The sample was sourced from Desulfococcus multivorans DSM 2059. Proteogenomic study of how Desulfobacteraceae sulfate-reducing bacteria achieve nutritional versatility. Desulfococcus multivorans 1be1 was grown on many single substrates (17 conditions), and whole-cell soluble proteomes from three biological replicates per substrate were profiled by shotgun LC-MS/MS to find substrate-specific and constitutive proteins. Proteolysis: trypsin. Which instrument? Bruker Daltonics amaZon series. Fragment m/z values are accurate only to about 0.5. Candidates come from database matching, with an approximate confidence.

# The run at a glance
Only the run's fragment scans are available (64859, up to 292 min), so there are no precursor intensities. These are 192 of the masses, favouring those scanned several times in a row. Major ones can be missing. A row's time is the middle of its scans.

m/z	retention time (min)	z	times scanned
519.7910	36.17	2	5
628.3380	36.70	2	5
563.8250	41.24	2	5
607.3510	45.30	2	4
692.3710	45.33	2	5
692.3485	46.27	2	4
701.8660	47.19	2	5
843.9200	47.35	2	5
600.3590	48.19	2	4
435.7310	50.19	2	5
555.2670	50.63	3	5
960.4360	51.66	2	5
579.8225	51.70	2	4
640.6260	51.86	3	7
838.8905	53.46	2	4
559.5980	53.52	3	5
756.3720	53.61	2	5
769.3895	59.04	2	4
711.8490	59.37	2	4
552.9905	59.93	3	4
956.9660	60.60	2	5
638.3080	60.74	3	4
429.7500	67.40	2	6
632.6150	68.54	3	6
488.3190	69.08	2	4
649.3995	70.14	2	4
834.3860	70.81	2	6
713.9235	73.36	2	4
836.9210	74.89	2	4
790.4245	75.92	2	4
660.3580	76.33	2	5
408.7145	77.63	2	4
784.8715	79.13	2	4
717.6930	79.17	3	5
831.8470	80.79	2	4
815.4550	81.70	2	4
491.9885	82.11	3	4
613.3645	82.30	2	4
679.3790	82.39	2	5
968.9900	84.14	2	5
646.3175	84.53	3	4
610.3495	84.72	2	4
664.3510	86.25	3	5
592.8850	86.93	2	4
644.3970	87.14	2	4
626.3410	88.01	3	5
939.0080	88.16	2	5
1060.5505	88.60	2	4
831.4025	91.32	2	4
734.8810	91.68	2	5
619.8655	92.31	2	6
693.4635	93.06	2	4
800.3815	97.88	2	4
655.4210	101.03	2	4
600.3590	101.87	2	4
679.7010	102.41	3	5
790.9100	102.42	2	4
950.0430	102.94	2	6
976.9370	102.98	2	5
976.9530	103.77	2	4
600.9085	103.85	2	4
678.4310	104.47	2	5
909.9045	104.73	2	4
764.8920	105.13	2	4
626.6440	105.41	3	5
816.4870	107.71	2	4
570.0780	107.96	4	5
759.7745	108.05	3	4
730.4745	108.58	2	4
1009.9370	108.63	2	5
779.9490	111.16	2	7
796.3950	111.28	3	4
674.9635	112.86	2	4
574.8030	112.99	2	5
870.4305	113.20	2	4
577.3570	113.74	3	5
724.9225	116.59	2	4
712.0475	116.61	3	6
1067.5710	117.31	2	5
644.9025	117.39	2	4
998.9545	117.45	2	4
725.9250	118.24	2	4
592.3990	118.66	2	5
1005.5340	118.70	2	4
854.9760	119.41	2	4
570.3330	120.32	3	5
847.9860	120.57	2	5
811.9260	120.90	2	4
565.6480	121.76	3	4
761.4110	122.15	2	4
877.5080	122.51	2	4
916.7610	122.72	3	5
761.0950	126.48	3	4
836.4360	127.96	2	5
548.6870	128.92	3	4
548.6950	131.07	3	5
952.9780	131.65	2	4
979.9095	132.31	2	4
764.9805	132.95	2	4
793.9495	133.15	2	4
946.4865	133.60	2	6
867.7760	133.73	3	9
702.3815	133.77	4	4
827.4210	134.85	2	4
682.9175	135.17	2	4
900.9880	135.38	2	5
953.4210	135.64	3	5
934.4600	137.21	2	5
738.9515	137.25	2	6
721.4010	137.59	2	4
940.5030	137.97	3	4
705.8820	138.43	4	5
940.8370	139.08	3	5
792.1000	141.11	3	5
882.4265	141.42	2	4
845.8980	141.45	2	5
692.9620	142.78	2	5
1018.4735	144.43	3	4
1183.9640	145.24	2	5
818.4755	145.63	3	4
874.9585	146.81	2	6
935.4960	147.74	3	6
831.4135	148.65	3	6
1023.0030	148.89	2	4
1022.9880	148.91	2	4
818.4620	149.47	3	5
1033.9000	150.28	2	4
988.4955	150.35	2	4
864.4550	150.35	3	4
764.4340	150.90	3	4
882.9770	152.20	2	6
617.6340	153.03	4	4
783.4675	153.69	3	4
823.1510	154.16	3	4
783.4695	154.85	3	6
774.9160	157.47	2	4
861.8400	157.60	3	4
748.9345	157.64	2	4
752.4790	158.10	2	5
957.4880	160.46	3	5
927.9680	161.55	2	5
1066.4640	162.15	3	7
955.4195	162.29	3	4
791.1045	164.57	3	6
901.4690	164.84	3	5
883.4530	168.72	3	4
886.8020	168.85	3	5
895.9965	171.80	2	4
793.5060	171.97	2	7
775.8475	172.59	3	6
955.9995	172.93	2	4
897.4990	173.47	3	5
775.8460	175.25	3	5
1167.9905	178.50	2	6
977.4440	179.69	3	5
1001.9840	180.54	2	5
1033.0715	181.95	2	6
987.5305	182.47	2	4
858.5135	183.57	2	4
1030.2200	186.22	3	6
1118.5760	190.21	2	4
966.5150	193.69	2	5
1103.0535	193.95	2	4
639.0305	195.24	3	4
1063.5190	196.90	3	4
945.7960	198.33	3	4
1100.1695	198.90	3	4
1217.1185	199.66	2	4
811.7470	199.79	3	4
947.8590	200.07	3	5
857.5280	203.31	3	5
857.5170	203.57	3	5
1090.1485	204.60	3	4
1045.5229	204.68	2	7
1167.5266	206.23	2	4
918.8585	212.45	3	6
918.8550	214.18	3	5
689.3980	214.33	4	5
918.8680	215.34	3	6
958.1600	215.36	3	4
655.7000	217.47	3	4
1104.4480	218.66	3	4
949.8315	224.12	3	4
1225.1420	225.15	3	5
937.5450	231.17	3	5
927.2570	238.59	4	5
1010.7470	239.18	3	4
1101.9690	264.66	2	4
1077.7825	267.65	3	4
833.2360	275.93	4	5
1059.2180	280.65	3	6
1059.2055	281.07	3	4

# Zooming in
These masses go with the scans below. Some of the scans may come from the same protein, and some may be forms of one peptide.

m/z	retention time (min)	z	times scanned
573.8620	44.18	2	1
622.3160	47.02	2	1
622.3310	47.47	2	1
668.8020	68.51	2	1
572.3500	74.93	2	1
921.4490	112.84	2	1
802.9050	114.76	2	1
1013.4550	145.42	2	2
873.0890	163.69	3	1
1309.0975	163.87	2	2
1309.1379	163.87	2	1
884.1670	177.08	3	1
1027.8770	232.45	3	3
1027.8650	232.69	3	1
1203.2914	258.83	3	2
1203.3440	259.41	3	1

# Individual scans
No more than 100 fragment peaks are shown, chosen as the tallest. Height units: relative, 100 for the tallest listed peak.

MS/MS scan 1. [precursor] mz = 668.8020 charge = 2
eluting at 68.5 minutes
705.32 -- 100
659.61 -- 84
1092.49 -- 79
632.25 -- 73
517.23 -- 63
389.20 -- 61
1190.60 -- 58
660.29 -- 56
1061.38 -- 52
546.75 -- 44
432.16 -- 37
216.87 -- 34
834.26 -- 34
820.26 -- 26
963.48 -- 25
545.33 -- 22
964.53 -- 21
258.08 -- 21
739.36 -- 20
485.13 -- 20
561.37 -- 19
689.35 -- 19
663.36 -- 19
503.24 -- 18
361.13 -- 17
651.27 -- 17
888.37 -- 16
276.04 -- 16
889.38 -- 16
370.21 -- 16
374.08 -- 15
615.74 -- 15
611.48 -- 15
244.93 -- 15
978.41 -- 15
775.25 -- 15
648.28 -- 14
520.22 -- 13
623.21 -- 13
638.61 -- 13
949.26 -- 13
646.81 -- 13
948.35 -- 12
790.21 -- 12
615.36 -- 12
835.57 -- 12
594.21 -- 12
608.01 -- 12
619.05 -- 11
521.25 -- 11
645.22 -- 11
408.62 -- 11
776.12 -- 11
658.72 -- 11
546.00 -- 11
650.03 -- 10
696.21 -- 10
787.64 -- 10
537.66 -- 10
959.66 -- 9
Putative IDs: {"MLEEEGMQIEK": "near certain"}
Source protein: TRAP dicarboxylate transporter, DctP subunit (dsmv_1739, S7TY54)
Matched peaks: y2-H2O 258.08 | y2 276.04 | b3 374.08 | y3 389.20 | b4-H2O 485.13 | b4 503.24 | y4 517.23 | y9²⁺ 546.75 | b5 632.25 | y5 648.28 | parent-H2O²⁺ 659.61 | b6 689.35 | y6 705.32 | b7 820.26 | y7 834.26 | b8 948.35 | y8 963.48 | b9 1061.38 | y9 1092.49 | b10 1190.60

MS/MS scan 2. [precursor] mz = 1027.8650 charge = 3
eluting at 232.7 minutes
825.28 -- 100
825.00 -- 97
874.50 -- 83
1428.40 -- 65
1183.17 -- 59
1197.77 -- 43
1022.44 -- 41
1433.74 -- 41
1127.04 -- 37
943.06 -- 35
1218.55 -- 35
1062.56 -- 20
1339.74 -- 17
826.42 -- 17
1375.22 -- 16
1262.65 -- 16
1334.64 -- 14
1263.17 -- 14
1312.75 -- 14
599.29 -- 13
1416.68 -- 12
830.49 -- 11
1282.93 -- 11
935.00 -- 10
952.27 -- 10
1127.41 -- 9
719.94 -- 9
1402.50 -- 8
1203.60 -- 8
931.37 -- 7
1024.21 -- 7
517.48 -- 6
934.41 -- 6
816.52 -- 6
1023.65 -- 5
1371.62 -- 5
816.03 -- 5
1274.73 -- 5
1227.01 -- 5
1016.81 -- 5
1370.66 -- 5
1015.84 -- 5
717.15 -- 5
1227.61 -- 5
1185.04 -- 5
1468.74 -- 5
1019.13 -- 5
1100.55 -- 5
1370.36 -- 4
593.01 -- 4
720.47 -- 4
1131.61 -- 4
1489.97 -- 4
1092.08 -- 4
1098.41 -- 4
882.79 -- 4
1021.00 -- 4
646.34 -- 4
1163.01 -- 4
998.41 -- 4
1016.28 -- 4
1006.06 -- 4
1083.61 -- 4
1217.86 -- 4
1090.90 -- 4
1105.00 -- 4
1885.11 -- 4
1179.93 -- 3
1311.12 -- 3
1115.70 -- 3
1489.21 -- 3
Putative IDs: {"NLDDTSAIEDFIVPLKLPQAAEALLAADK": "near certain"}
Source protein: DsrE family protein (dsmv_0888, S7U957)
Matched peaks: y5 517.48 | y12²⁺ 599.29 | b6 646.34 | y14²⁺ 719.94 | y16-H2O²⁺ 816.03 | y16²⁺ 825.28 | y8 or b8 830.49 | y17²⁺ 874.50 | b17²⁺ 943.06 | y27³⁺ 952.27 | y20²⁺ 1062.56 | y11-NH3 1083.61 | y11 1100.55 | y21²⁺ or b21²⁺ 1127.04 | y22²⁺ 1183.17 | y12 1197.77 | b11-H2O 1203.60 | b23-H2O²⁺ 1217.86 | y23²⁺ 1218.55 | y24²⁺ 1262.65 | y25²⁺ 1312.75 | b12 1334.64 | b25²⁺ 1339.74 | y26²⁺ 1370.36 | b26²⁺ 1375.22 | b27-NH3²⁺ 1402.50 | b13-NH3 1416.68 | b13 1433.74 | b17 1885.11

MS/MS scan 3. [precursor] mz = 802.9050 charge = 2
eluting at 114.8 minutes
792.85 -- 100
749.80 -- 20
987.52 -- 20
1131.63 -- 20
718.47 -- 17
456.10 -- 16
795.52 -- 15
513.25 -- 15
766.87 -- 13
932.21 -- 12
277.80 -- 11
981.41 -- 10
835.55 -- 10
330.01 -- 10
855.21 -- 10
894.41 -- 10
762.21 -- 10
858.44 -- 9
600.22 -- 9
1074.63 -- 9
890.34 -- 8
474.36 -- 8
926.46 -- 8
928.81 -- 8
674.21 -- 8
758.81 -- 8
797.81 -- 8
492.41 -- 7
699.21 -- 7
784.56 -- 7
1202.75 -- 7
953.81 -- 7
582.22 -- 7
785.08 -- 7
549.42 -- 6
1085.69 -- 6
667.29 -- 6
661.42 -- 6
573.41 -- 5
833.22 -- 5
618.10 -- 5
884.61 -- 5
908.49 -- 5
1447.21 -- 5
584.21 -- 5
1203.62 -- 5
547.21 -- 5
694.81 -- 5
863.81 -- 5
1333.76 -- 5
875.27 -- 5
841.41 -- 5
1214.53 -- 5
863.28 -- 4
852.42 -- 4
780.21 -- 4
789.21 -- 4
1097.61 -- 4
Putative IDs: {"TGIMAGSPC[Carbamidomethyl]PIEIMK": "near certain"}
Source protein: AMP-dependent synthetase and ligase (dsmv_1309, S7VFQ3)
Matched peaks: b5-H2O 456.10 | b5 474.36 | b6-H2O 513.25 | b7-H2O 600.22 | y12²⁺ 667.29 | b9 875.27 | y7 890.34 | y8 987.52 | y9 1074.63 | b11 1085.69 | y10 1131.63 | y11 1202.75 | y11 isotope 1203.62 | b12 1214.53 | y12 1333.76

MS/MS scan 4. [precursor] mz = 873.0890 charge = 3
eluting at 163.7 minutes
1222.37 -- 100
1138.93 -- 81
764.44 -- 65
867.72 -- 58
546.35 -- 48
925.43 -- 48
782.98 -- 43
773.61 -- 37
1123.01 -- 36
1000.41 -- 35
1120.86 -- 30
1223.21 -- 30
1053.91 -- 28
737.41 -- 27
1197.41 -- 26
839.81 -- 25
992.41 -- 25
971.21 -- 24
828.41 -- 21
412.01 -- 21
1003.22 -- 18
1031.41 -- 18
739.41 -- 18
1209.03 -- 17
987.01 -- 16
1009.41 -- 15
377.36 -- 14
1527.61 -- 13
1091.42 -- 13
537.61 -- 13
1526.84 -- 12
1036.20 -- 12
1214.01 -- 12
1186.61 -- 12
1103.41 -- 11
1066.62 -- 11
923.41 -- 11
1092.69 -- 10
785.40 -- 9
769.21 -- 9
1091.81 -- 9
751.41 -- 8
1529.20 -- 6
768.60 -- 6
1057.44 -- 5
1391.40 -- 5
Putative IDs: {"NLIADQIDGLSASDLPDNMEQMAR": "very likely"}
Source protein: DsrE family protein (dsmv_0888, S7U957)
Matched peaks: y3 377.36 | b4 412.01 | y9²⁺ 546.35 | y13²⁺ 739.41 | b7-NH3 751.41 | b7 768.60 | y14²⁺ 782.98 | y15²⁺ 839.81 | b9-NH3 923.41 | y17²⁺ 925.43 | b19²⁺ 992.41 | b20²⁺ 1057.44 | y9 1091.42 | y20²⁺ 1103.41 | b21²⁺ 1120.86 | y21²⁺ 1138.93 | b23²⁺ 1222.37 | b15 1526.84

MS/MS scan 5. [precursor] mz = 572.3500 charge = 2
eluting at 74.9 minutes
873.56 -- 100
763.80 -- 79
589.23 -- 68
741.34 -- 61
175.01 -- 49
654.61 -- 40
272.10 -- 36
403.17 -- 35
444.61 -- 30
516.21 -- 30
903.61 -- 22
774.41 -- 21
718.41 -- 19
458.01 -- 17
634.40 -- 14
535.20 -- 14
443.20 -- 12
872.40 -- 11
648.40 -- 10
Putative IDs: unassigned

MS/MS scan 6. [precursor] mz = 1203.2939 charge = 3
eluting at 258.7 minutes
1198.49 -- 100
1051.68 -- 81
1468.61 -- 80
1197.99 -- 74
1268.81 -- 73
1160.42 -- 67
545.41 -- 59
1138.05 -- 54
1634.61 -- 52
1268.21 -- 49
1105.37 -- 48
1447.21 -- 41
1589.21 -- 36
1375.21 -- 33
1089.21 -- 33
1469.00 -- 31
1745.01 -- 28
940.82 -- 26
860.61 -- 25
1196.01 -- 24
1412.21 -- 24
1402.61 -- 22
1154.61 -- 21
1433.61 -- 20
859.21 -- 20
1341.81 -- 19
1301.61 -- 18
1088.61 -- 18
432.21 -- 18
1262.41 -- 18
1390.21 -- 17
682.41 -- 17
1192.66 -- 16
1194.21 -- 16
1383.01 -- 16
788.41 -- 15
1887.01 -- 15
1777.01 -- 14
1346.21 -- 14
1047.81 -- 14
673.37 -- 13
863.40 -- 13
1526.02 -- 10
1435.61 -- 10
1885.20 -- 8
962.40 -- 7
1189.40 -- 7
Against scan 2, this peptide measures about 526.29 Da heavier. Shared peaks include that scan's b13 and b26²⁺. Shifted by that mass, divided by the ion's charge: that scan's y16²⁺ to 1088.61 (y20²⁺ here), y17²⁺ to 1138.05 (y21²⁺ here).
Putative IDs: {"NLDDTSAIEDFIVPLKLPQAAEALLAADKIHYL": "very likely"}
Source protein: DsrE family protein (dsmv_0888, S7U957)
Matched peaks: y3 432.21 | y4 545.41 | y5 673.37 | y6 788.41 | y7 859.21 | y20²⁺ 1088.61 | y30³⁺ 1089.21 | b31³⁺ 1105.37 | y21²⁺ 1138.05 | y22²⁺ 1194.21 | y23²⁺ 1268.21 | b26²⁺ 1375.21 | y25²⁺ 1390.21 | b13 1433.61 | b28²⁺ 1468.61 | b30²⁺ 1589.21

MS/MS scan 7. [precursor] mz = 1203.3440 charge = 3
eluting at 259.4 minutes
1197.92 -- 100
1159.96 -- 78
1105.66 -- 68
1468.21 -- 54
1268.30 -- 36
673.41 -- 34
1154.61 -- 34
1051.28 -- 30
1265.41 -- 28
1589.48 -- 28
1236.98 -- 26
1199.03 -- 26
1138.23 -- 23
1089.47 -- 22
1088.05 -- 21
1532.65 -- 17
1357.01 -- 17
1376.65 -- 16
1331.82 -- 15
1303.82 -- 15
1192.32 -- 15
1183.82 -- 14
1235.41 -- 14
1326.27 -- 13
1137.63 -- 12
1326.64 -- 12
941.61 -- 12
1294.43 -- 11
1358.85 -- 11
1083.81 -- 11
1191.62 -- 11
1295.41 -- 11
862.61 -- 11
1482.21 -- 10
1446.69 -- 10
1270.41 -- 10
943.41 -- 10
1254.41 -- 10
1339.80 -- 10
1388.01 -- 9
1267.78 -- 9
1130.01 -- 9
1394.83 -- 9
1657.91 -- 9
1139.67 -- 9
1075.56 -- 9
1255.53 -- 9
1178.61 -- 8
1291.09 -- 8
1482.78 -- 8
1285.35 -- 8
Same precursor as scan 6. Recurring here: scan 6's b28²⁺, b31³⁺, y5, y21²⁺, y23²⁺ and y30³⁺.
Putative IDs: {"NLDDTSAIEDFIVPLKLPQAAEALLAADKIHYL": "very likely"}
Source protein: DsrE family protein (dsmv_0888, S7U957)
Matched peaks: y5 673.41 | y16²⁺ 862.61 | b17²⁺ 943.41 | y29³⁺ 1051.28 | y20²⁺ 1088.05 | y30³⁺ 1089.47 | b31³⁺ 1105.66 | y21²⁺ 1137.63 | y10-NH3 1139.67 | b32³⁺ 1159.96 | y23²⁺ 1267.78 | b25²⁺ or y12-NH3 1339.80 | y26²⁺ 1446.69 | b28²⁺ 1468.21 | y27²⁺ 1482.21 | b29²⁺ 1532.65

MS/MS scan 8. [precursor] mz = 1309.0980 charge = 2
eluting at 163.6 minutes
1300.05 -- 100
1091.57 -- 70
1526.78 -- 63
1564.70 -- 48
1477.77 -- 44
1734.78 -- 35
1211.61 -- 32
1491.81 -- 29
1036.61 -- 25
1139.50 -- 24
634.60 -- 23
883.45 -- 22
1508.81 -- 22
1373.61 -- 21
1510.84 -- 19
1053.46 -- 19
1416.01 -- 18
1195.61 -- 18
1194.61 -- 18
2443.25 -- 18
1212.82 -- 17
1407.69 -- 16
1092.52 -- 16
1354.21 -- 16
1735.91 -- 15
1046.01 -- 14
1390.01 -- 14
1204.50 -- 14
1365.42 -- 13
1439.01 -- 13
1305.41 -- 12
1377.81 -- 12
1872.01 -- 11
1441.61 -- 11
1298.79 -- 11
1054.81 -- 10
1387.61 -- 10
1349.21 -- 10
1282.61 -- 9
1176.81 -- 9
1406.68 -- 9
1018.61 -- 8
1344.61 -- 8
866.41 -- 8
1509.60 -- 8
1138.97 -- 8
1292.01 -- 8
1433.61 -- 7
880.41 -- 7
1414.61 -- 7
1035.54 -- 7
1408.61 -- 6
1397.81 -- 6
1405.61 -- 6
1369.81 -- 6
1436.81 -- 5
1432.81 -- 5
Putative IDs: {"NLIADQIDGLSASDLPDNMEQMAR": "near certain"}
Source protein: DsrE family protein (dsmv_0888, S7U957)
Matched peaks: y5 634.60 | b8-NH3 866.41 | b8 883.45 | b10-H2O 1035.54 | b10-NH3 1036.61 | y19²⁺ 1046.01 | b10 1053.46 | y9 1091.57 | y9 isotope 1092.52 | y21²⁺ 1139.50 | b12-NH3 1194.61 | y22²⁺ 1195.61 | y10 1204.50 | b12 1211.61 | b13 1298.79 | parent-H2O²⁺ 1300.05 | y12 1406.68 | y13 1477.77 | b15-H2O 1508.81 | b15 1526.78 | y14 1564.70 | y16 1734.78 | y16 isotope 1735.91 | b23 2443.25

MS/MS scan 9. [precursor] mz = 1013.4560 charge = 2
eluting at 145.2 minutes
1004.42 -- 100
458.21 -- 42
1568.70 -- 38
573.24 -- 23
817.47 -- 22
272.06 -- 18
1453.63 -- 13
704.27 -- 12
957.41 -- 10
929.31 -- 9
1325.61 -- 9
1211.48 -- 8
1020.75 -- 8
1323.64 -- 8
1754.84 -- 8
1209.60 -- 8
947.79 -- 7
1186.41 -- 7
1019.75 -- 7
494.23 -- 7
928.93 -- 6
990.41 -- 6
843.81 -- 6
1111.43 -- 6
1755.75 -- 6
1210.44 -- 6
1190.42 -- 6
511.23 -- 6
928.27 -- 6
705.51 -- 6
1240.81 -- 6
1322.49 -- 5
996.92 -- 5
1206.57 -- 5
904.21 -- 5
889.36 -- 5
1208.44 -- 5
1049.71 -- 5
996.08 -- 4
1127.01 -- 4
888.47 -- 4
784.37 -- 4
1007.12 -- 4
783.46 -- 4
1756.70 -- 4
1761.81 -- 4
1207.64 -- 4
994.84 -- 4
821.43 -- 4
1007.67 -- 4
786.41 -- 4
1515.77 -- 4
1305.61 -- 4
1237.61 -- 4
Putative IDs: {"LGPNEYFGEMALMDGEPR": "near certain"}
Source protein: Transcriptional regulator, Crp/Fnr family (dsmv_0751, S7TGW1)
Matched peaks: y2 272.06 | y4 458.21 | b5-NH3 494.23 | b5 511.23 | y5 573.24 | y6 704.27 | y7 817.47 | b7 821.43 | y8 888.47 | y17²⁺ 957.41 | b9-NH3 990.41 | parent-H2O²⁺ 1004.42 | b9 1007.67 | b11 1209.60 | b11 isotope 1210.44 | b12-NH3 1305.61 | b12 1322.49 | b13 1453.63 | y13 1515.77 | b14 1568.70 | b16 1754.84 | b16 isotope 1755.75

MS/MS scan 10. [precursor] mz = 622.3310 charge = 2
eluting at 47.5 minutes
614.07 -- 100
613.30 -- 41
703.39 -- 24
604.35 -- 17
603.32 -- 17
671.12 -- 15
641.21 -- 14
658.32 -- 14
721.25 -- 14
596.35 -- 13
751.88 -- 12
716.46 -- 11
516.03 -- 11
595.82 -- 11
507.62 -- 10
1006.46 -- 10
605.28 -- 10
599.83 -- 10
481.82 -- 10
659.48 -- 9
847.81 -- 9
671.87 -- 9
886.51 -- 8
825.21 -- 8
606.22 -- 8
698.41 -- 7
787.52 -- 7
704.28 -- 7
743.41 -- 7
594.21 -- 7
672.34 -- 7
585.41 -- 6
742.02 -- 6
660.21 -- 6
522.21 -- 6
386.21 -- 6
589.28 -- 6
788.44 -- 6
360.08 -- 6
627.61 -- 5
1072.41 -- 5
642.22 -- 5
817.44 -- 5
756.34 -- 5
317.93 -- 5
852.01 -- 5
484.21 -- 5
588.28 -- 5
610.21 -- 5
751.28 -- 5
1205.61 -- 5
Putative IDs: {"AEGQAAIDGLNGK": "near certain"}
Source protein: RNP-1 like RNA-binding protein (dsmv_3288, S7TD31)
Matched peaks: b4 386.21 | y11²⁺ 522.21 | y6-H2O 585.41 | y6 603.32 | parent-H2O²⁺ 613.30 | b7 641.21 | b7 isotope 642.22 | y7-H2O 698.41 | y7 716.46 | b8 756.34 | y8 787.52

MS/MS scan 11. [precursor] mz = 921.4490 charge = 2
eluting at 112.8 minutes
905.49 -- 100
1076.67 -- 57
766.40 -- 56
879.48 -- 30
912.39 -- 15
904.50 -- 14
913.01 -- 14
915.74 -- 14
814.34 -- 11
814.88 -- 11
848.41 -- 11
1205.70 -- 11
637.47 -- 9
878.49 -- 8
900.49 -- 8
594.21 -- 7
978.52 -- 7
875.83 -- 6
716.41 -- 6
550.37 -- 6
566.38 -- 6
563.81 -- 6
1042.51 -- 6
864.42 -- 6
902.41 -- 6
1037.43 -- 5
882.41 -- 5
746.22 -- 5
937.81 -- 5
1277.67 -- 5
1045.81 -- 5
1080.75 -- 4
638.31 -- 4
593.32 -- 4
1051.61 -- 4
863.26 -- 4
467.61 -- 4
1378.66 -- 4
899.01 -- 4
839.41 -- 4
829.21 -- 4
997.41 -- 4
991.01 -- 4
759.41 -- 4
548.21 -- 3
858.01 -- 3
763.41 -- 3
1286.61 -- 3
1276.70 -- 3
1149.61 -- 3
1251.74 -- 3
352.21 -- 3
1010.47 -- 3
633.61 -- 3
Putative IDs: {"TLHDVAEPDTGIELFGK": "near certain"}
Source protein: FMN-dependent alpha-hydroxy acid dehydrogenase (dsmv_0991, S7U740)
Matched peaks: b3 352.21 | b5 566.38 | y5 593.32 | b6 637.47 | b6 isotope 638.31 | y7 763.41 | b7 766.40 | y15²⁺ 814.34 | b16²⁺ 848.41 | parent-H2O²⁺ 912.39 | b9 978.52 | a10 1051.61 | y10 1076.67 | y11 1205.70 | y12 1276.70 | b13 1378.66

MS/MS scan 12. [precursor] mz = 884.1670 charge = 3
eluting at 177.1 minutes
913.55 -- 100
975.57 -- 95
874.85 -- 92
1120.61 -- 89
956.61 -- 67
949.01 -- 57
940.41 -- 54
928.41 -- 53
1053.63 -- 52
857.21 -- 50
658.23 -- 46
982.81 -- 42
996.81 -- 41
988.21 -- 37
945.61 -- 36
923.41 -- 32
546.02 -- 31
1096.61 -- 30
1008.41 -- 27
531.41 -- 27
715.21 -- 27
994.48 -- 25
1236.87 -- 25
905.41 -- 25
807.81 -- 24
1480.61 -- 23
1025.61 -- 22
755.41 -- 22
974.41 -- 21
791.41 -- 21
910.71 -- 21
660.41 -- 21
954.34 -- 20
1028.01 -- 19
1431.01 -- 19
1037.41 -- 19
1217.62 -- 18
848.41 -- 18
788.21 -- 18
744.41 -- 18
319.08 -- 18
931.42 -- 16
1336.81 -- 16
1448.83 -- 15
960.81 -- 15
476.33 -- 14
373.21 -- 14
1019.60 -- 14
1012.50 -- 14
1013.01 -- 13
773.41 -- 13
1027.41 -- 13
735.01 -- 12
Putative IDs: not identified

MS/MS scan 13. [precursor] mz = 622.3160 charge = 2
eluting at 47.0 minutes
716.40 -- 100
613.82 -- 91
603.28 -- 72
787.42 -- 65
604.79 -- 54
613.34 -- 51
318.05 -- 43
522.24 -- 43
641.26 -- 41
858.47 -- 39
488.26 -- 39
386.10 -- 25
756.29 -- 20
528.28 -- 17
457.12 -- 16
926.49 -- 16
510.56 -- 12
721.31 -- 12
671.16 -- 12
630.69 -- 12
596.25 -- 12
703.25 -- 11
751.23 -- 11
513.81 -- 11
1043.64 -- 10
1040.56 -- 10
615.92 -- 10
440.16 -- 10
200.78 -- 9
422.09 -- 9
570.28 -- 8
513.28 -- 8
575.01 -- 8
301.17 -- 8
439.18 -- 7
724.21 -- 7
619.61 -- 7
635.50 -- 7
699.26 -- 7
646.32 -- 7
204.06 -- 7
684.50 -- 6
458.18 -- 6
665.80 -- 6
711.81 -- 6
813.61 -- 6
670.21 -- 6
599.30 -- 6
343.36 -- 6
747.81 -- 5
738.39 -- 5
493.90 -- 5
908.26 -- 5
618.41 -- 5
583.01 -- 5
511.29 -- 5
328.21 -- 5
The same precursor as scan 10 and at about the same time. Shared peaks include that scan's b4, b7, b8, y6, y7, y8 and y11²⁺.
Putative IDs: {"AEGQAAIDGLNGK": "near certain"}
Source protein: RNP-1 like RNA-binding protein (dsmv_3288, S7TD31)
Matched peaks: y2 204.06 | y3-NH3 301.17 | y3 318.05 | b4 386.10 | b5-H2O 439.18 | b5-NH3 440.16 | b5 457.12 | b5 isotope 458.18 | y5 488.26 | y10²⁺ 493.90 | b6-NH3 511.29 | y11-H2O²⁺ 513.28 | y11²⁺ 522.24 | b6 528.28 | y6 603.28 | parent-H2O²⁺ 613.34 | b7 641.26 | y7-NH3 699.26 | y7 716.40 | b8-H2O 738.39 | b8 756.29 | y8 787.42 | y9 858.47 | b10 926.49 | b11 1040.56 | y11 1043.64

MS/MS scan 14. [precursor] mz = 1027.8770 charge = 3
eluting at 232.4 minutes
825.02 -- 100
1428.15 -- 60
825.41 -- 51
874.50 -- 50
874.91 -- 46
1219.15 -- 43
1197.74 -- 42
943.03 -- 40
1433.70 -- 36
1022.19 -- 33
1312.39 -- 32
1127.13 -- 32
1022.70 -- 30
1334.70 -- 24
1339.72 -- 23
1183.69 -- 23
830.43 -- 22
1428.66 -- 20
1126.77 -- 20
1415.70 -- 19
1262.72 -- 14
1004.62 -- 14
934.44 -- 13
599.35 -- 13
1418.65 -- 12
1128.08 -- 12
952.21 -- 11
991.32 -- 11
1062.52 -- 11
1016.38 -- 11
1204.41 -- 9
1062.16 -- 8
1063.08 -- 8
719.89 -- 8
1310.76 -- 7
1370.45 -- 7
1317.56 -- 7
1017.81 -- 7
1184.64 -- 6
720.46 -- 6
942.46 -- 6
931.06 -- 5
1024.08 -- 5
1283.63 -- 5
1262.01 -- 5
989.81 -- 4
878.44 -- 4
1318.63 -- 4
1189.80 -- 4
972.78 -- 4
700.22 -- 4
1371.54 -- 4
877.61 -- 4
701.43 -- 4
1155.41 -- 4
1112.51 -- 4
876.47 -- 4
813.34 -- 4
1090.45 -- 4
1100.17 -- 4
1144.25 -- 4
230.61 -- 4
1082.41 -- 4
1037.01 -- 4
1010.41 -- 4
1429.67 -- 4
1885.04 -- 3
The same precursor as scan 2 and at about the same time. Recurring here: scan 2's y12²⁺, y14²⁺, y16²⁺, y17²⁺, y20²⁺, y25²⁺, y26²⁺ and y27³⁺.
Putative IDs: {"NLDDTSAIEDFIVPLKLPQAAEALLAADK": "near certain"}
Source protein: DsrE family protein (dsmv_0888, S7U957)
Matched peaks: y12²⁺ 599.35 | b7-NH3 700.22 | y14²⁺ 719.89 | y16²⁺ 825.02 | y8 or b8 830.43 | y17²⁺ 874.50 | b16-H2O²⁺ 877.61 | y18²⁺ 931.06 | b17-H2O²⁺ or b17-NH3²⁺ 934.44 | b9-NH3 942.46 | b17²⁺ 943.03 | y27³⁺ 952.21 | y10 972.78 | b18²⁺ 991.32 | y19²⁺ 1004.62 | parent-H2O³⁺ 1022.19 | y20²⁺ 1062.52 | y21²⁺ or b21²⁺ 1126.77 | y12 1197.74 | b11-NH3 1204.41 | y23²⁺ 1219.15 | y13 1310.76 | y25²⁺ 1312.39 | b12-NH3 1317.56 | b12-NH3 isotope 1318.63 | b12 1334.70 | b25²⁺ 1339.72 | y26²⁺ 1370.45 | b13-H2O 1415.70 | y27-H2O²⁺ 1418.65 | y27²⁺ 1428.15 | b13 1433.70 | b17 1885.04

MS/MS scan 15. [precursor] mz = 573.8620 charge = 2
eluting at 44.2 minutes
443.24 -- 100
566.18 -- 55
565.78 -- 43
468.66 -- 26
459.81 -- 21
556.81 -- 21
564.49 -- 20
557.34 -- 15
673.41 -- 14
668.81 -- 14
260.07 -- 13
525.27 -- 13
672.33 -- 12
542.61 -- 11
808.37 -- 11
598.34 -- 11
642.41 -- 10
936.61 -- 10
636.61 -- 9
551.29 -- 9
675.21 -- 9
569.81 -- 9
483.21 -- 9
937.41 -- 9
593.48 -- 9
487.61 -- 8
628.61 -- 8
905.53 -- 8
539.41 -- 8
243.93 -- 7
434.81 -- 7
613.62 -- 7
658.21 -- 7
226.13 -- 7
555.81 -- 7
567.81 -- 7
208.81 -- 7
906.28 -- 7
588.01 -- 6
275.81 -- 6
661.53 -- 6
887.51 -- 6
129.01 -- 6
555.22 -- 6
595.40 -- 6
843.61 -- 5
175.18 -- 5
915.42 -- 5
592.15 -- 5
Putative IDs: not identified

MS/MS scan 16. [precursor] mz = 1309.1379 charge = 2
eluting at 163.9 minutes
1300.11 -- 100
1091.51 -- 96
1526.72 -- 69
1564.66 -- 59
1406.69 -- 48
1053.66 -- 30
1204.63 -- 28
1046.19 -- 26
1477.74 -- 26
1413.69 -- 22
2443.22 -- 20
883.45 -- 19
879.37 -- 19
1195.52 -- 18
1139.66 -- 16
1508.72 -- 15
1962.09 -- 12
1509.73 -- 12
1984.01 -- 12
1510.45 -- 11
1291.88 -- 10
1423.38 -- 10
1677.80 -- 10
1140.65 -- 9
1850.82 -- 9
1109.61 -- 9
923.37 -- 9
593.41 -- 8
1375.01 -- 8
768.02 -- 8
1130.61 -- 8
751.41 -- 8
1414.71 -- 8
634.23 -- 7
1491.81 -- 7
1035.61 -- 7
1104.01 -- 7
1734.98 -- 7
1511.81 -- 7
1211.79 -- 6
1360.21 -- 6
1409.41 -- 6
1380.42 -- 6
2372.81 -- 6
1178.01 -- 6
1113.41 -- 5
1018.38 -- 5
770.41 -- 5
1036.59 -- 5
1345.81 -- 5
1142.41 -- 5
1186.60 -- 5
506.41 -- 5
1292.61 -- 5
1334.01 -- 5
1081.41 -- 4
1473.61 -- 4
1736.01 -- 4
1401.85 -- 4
The same precursor as scan 8 and at about the same time. Recurring here: that scan's y9, y10, y12, y13, y14, y16, y19²⁺ and y22²⁺.
Putative IDs: {"NLIADQIDGLSASDLPDNMEQMAR": "near certain"}
Source protein: DsrE family protein (dsmv_0888, S7U957)
Matched peaks: y5 634.23 | b7-NH3 751.41 | y7 879.37 | b8 883.45 | b9-NH3 923.37 | b10-H2O 1035.61 | y19²⁺ 1046.19 | b10 1053.66 | y9 1091.51 | b11 1140.65 | y22²⁺ 1195.52 | y10 1204.63 | b12 1211.79 | parent-H2O²⁺ 1300.11 | y12 1406.69 | b14 1413.69 | b14 isotope 1414.71 | y13 1477.74 | b15-H2O 1508.72 | b15-H2O isotope 1509.73 | b15 1526.72 | y14 1564.66 | y15 1677.80 | y16 1734.98 | y16 isotope 1736.01 | b19 1984.01 | b23 2443.22

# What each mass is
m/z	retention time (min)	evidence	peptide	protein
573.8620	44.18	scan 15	unlabelled	-
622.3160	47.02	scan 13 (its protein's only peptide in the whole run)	AEGQAAIDGLNGK	RNP-1 like RNA-binding protein (S7TD31) (rests on one peptide)
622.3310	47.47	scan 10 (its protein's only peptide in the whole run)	AEGQAAIDGLNGK	RNP-1 like RNA-binding protein (S7TD31) (rests on one peptide)
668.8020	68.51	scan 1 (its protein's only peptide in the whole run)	MLEEEGMQIEK	TRAP dicarboxylate transporter, DctP subunit (S7TY54) (rests on one peptide)
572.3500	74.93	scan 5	unlabelled	-
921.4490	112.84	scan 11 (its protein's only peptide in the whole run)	TLHDVAEPDTGIELFGK	FMN-dependent alpha-hydroxy acid dehydrogenase (S7U740) (rests on one peptide)
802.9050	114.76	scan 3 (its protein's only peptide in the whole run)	TGIMAGSPC[Carbamidomethyl]PIEIMK	AMP-dependent synthetase and ligase (S7VFQ3) (rests on one peptide)
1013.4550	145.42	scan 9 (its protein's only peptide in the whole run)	LGPNEYFGEMALMDGEPR	Transcriptional regulator, Crp/Fnr family (S7TGW1) (rests on one peptide)
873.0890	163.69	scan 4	NLIADQIDGLSASDLPDNMEQMAR	DsrE family protein (S7U957)
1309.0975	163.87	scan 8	NLIADQIDGLSASDLPDNMEQMAR	DsrE family protein (S7U957)
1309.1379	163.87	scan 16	NLIADQIDGLSASDLPDNMEQMAR	DsrE family protein (S7U957)
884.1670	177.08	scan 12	unlabelled	-
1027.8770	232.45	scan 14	NLDDTSAIEDFIVPLKLPQAAEALLAADK	DsrE family protein (S7U957)
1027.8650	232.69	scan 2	NLDDTSAIEDFIVPLKLPQAAEALLAADK	DsrE family protein (S7U957)
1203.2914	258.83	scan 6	NLDDTSAIEDFIVPLKLPQAAEALLAADKIHYL	DsrE family protein (S7U957)
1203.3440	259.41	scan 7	NLDDTSAIEDFIVPLKLPQAAEALLAADKIHYL	DsrE family protein (S7U957)

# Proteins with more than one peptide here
- Scans 2, 4, 6, 7, 8, 14 and 16: 3 peptides of DsrE family protein (dsmv_0888, S7U957). These scans cover residues 68-91 and 116-148 of its 148 residues.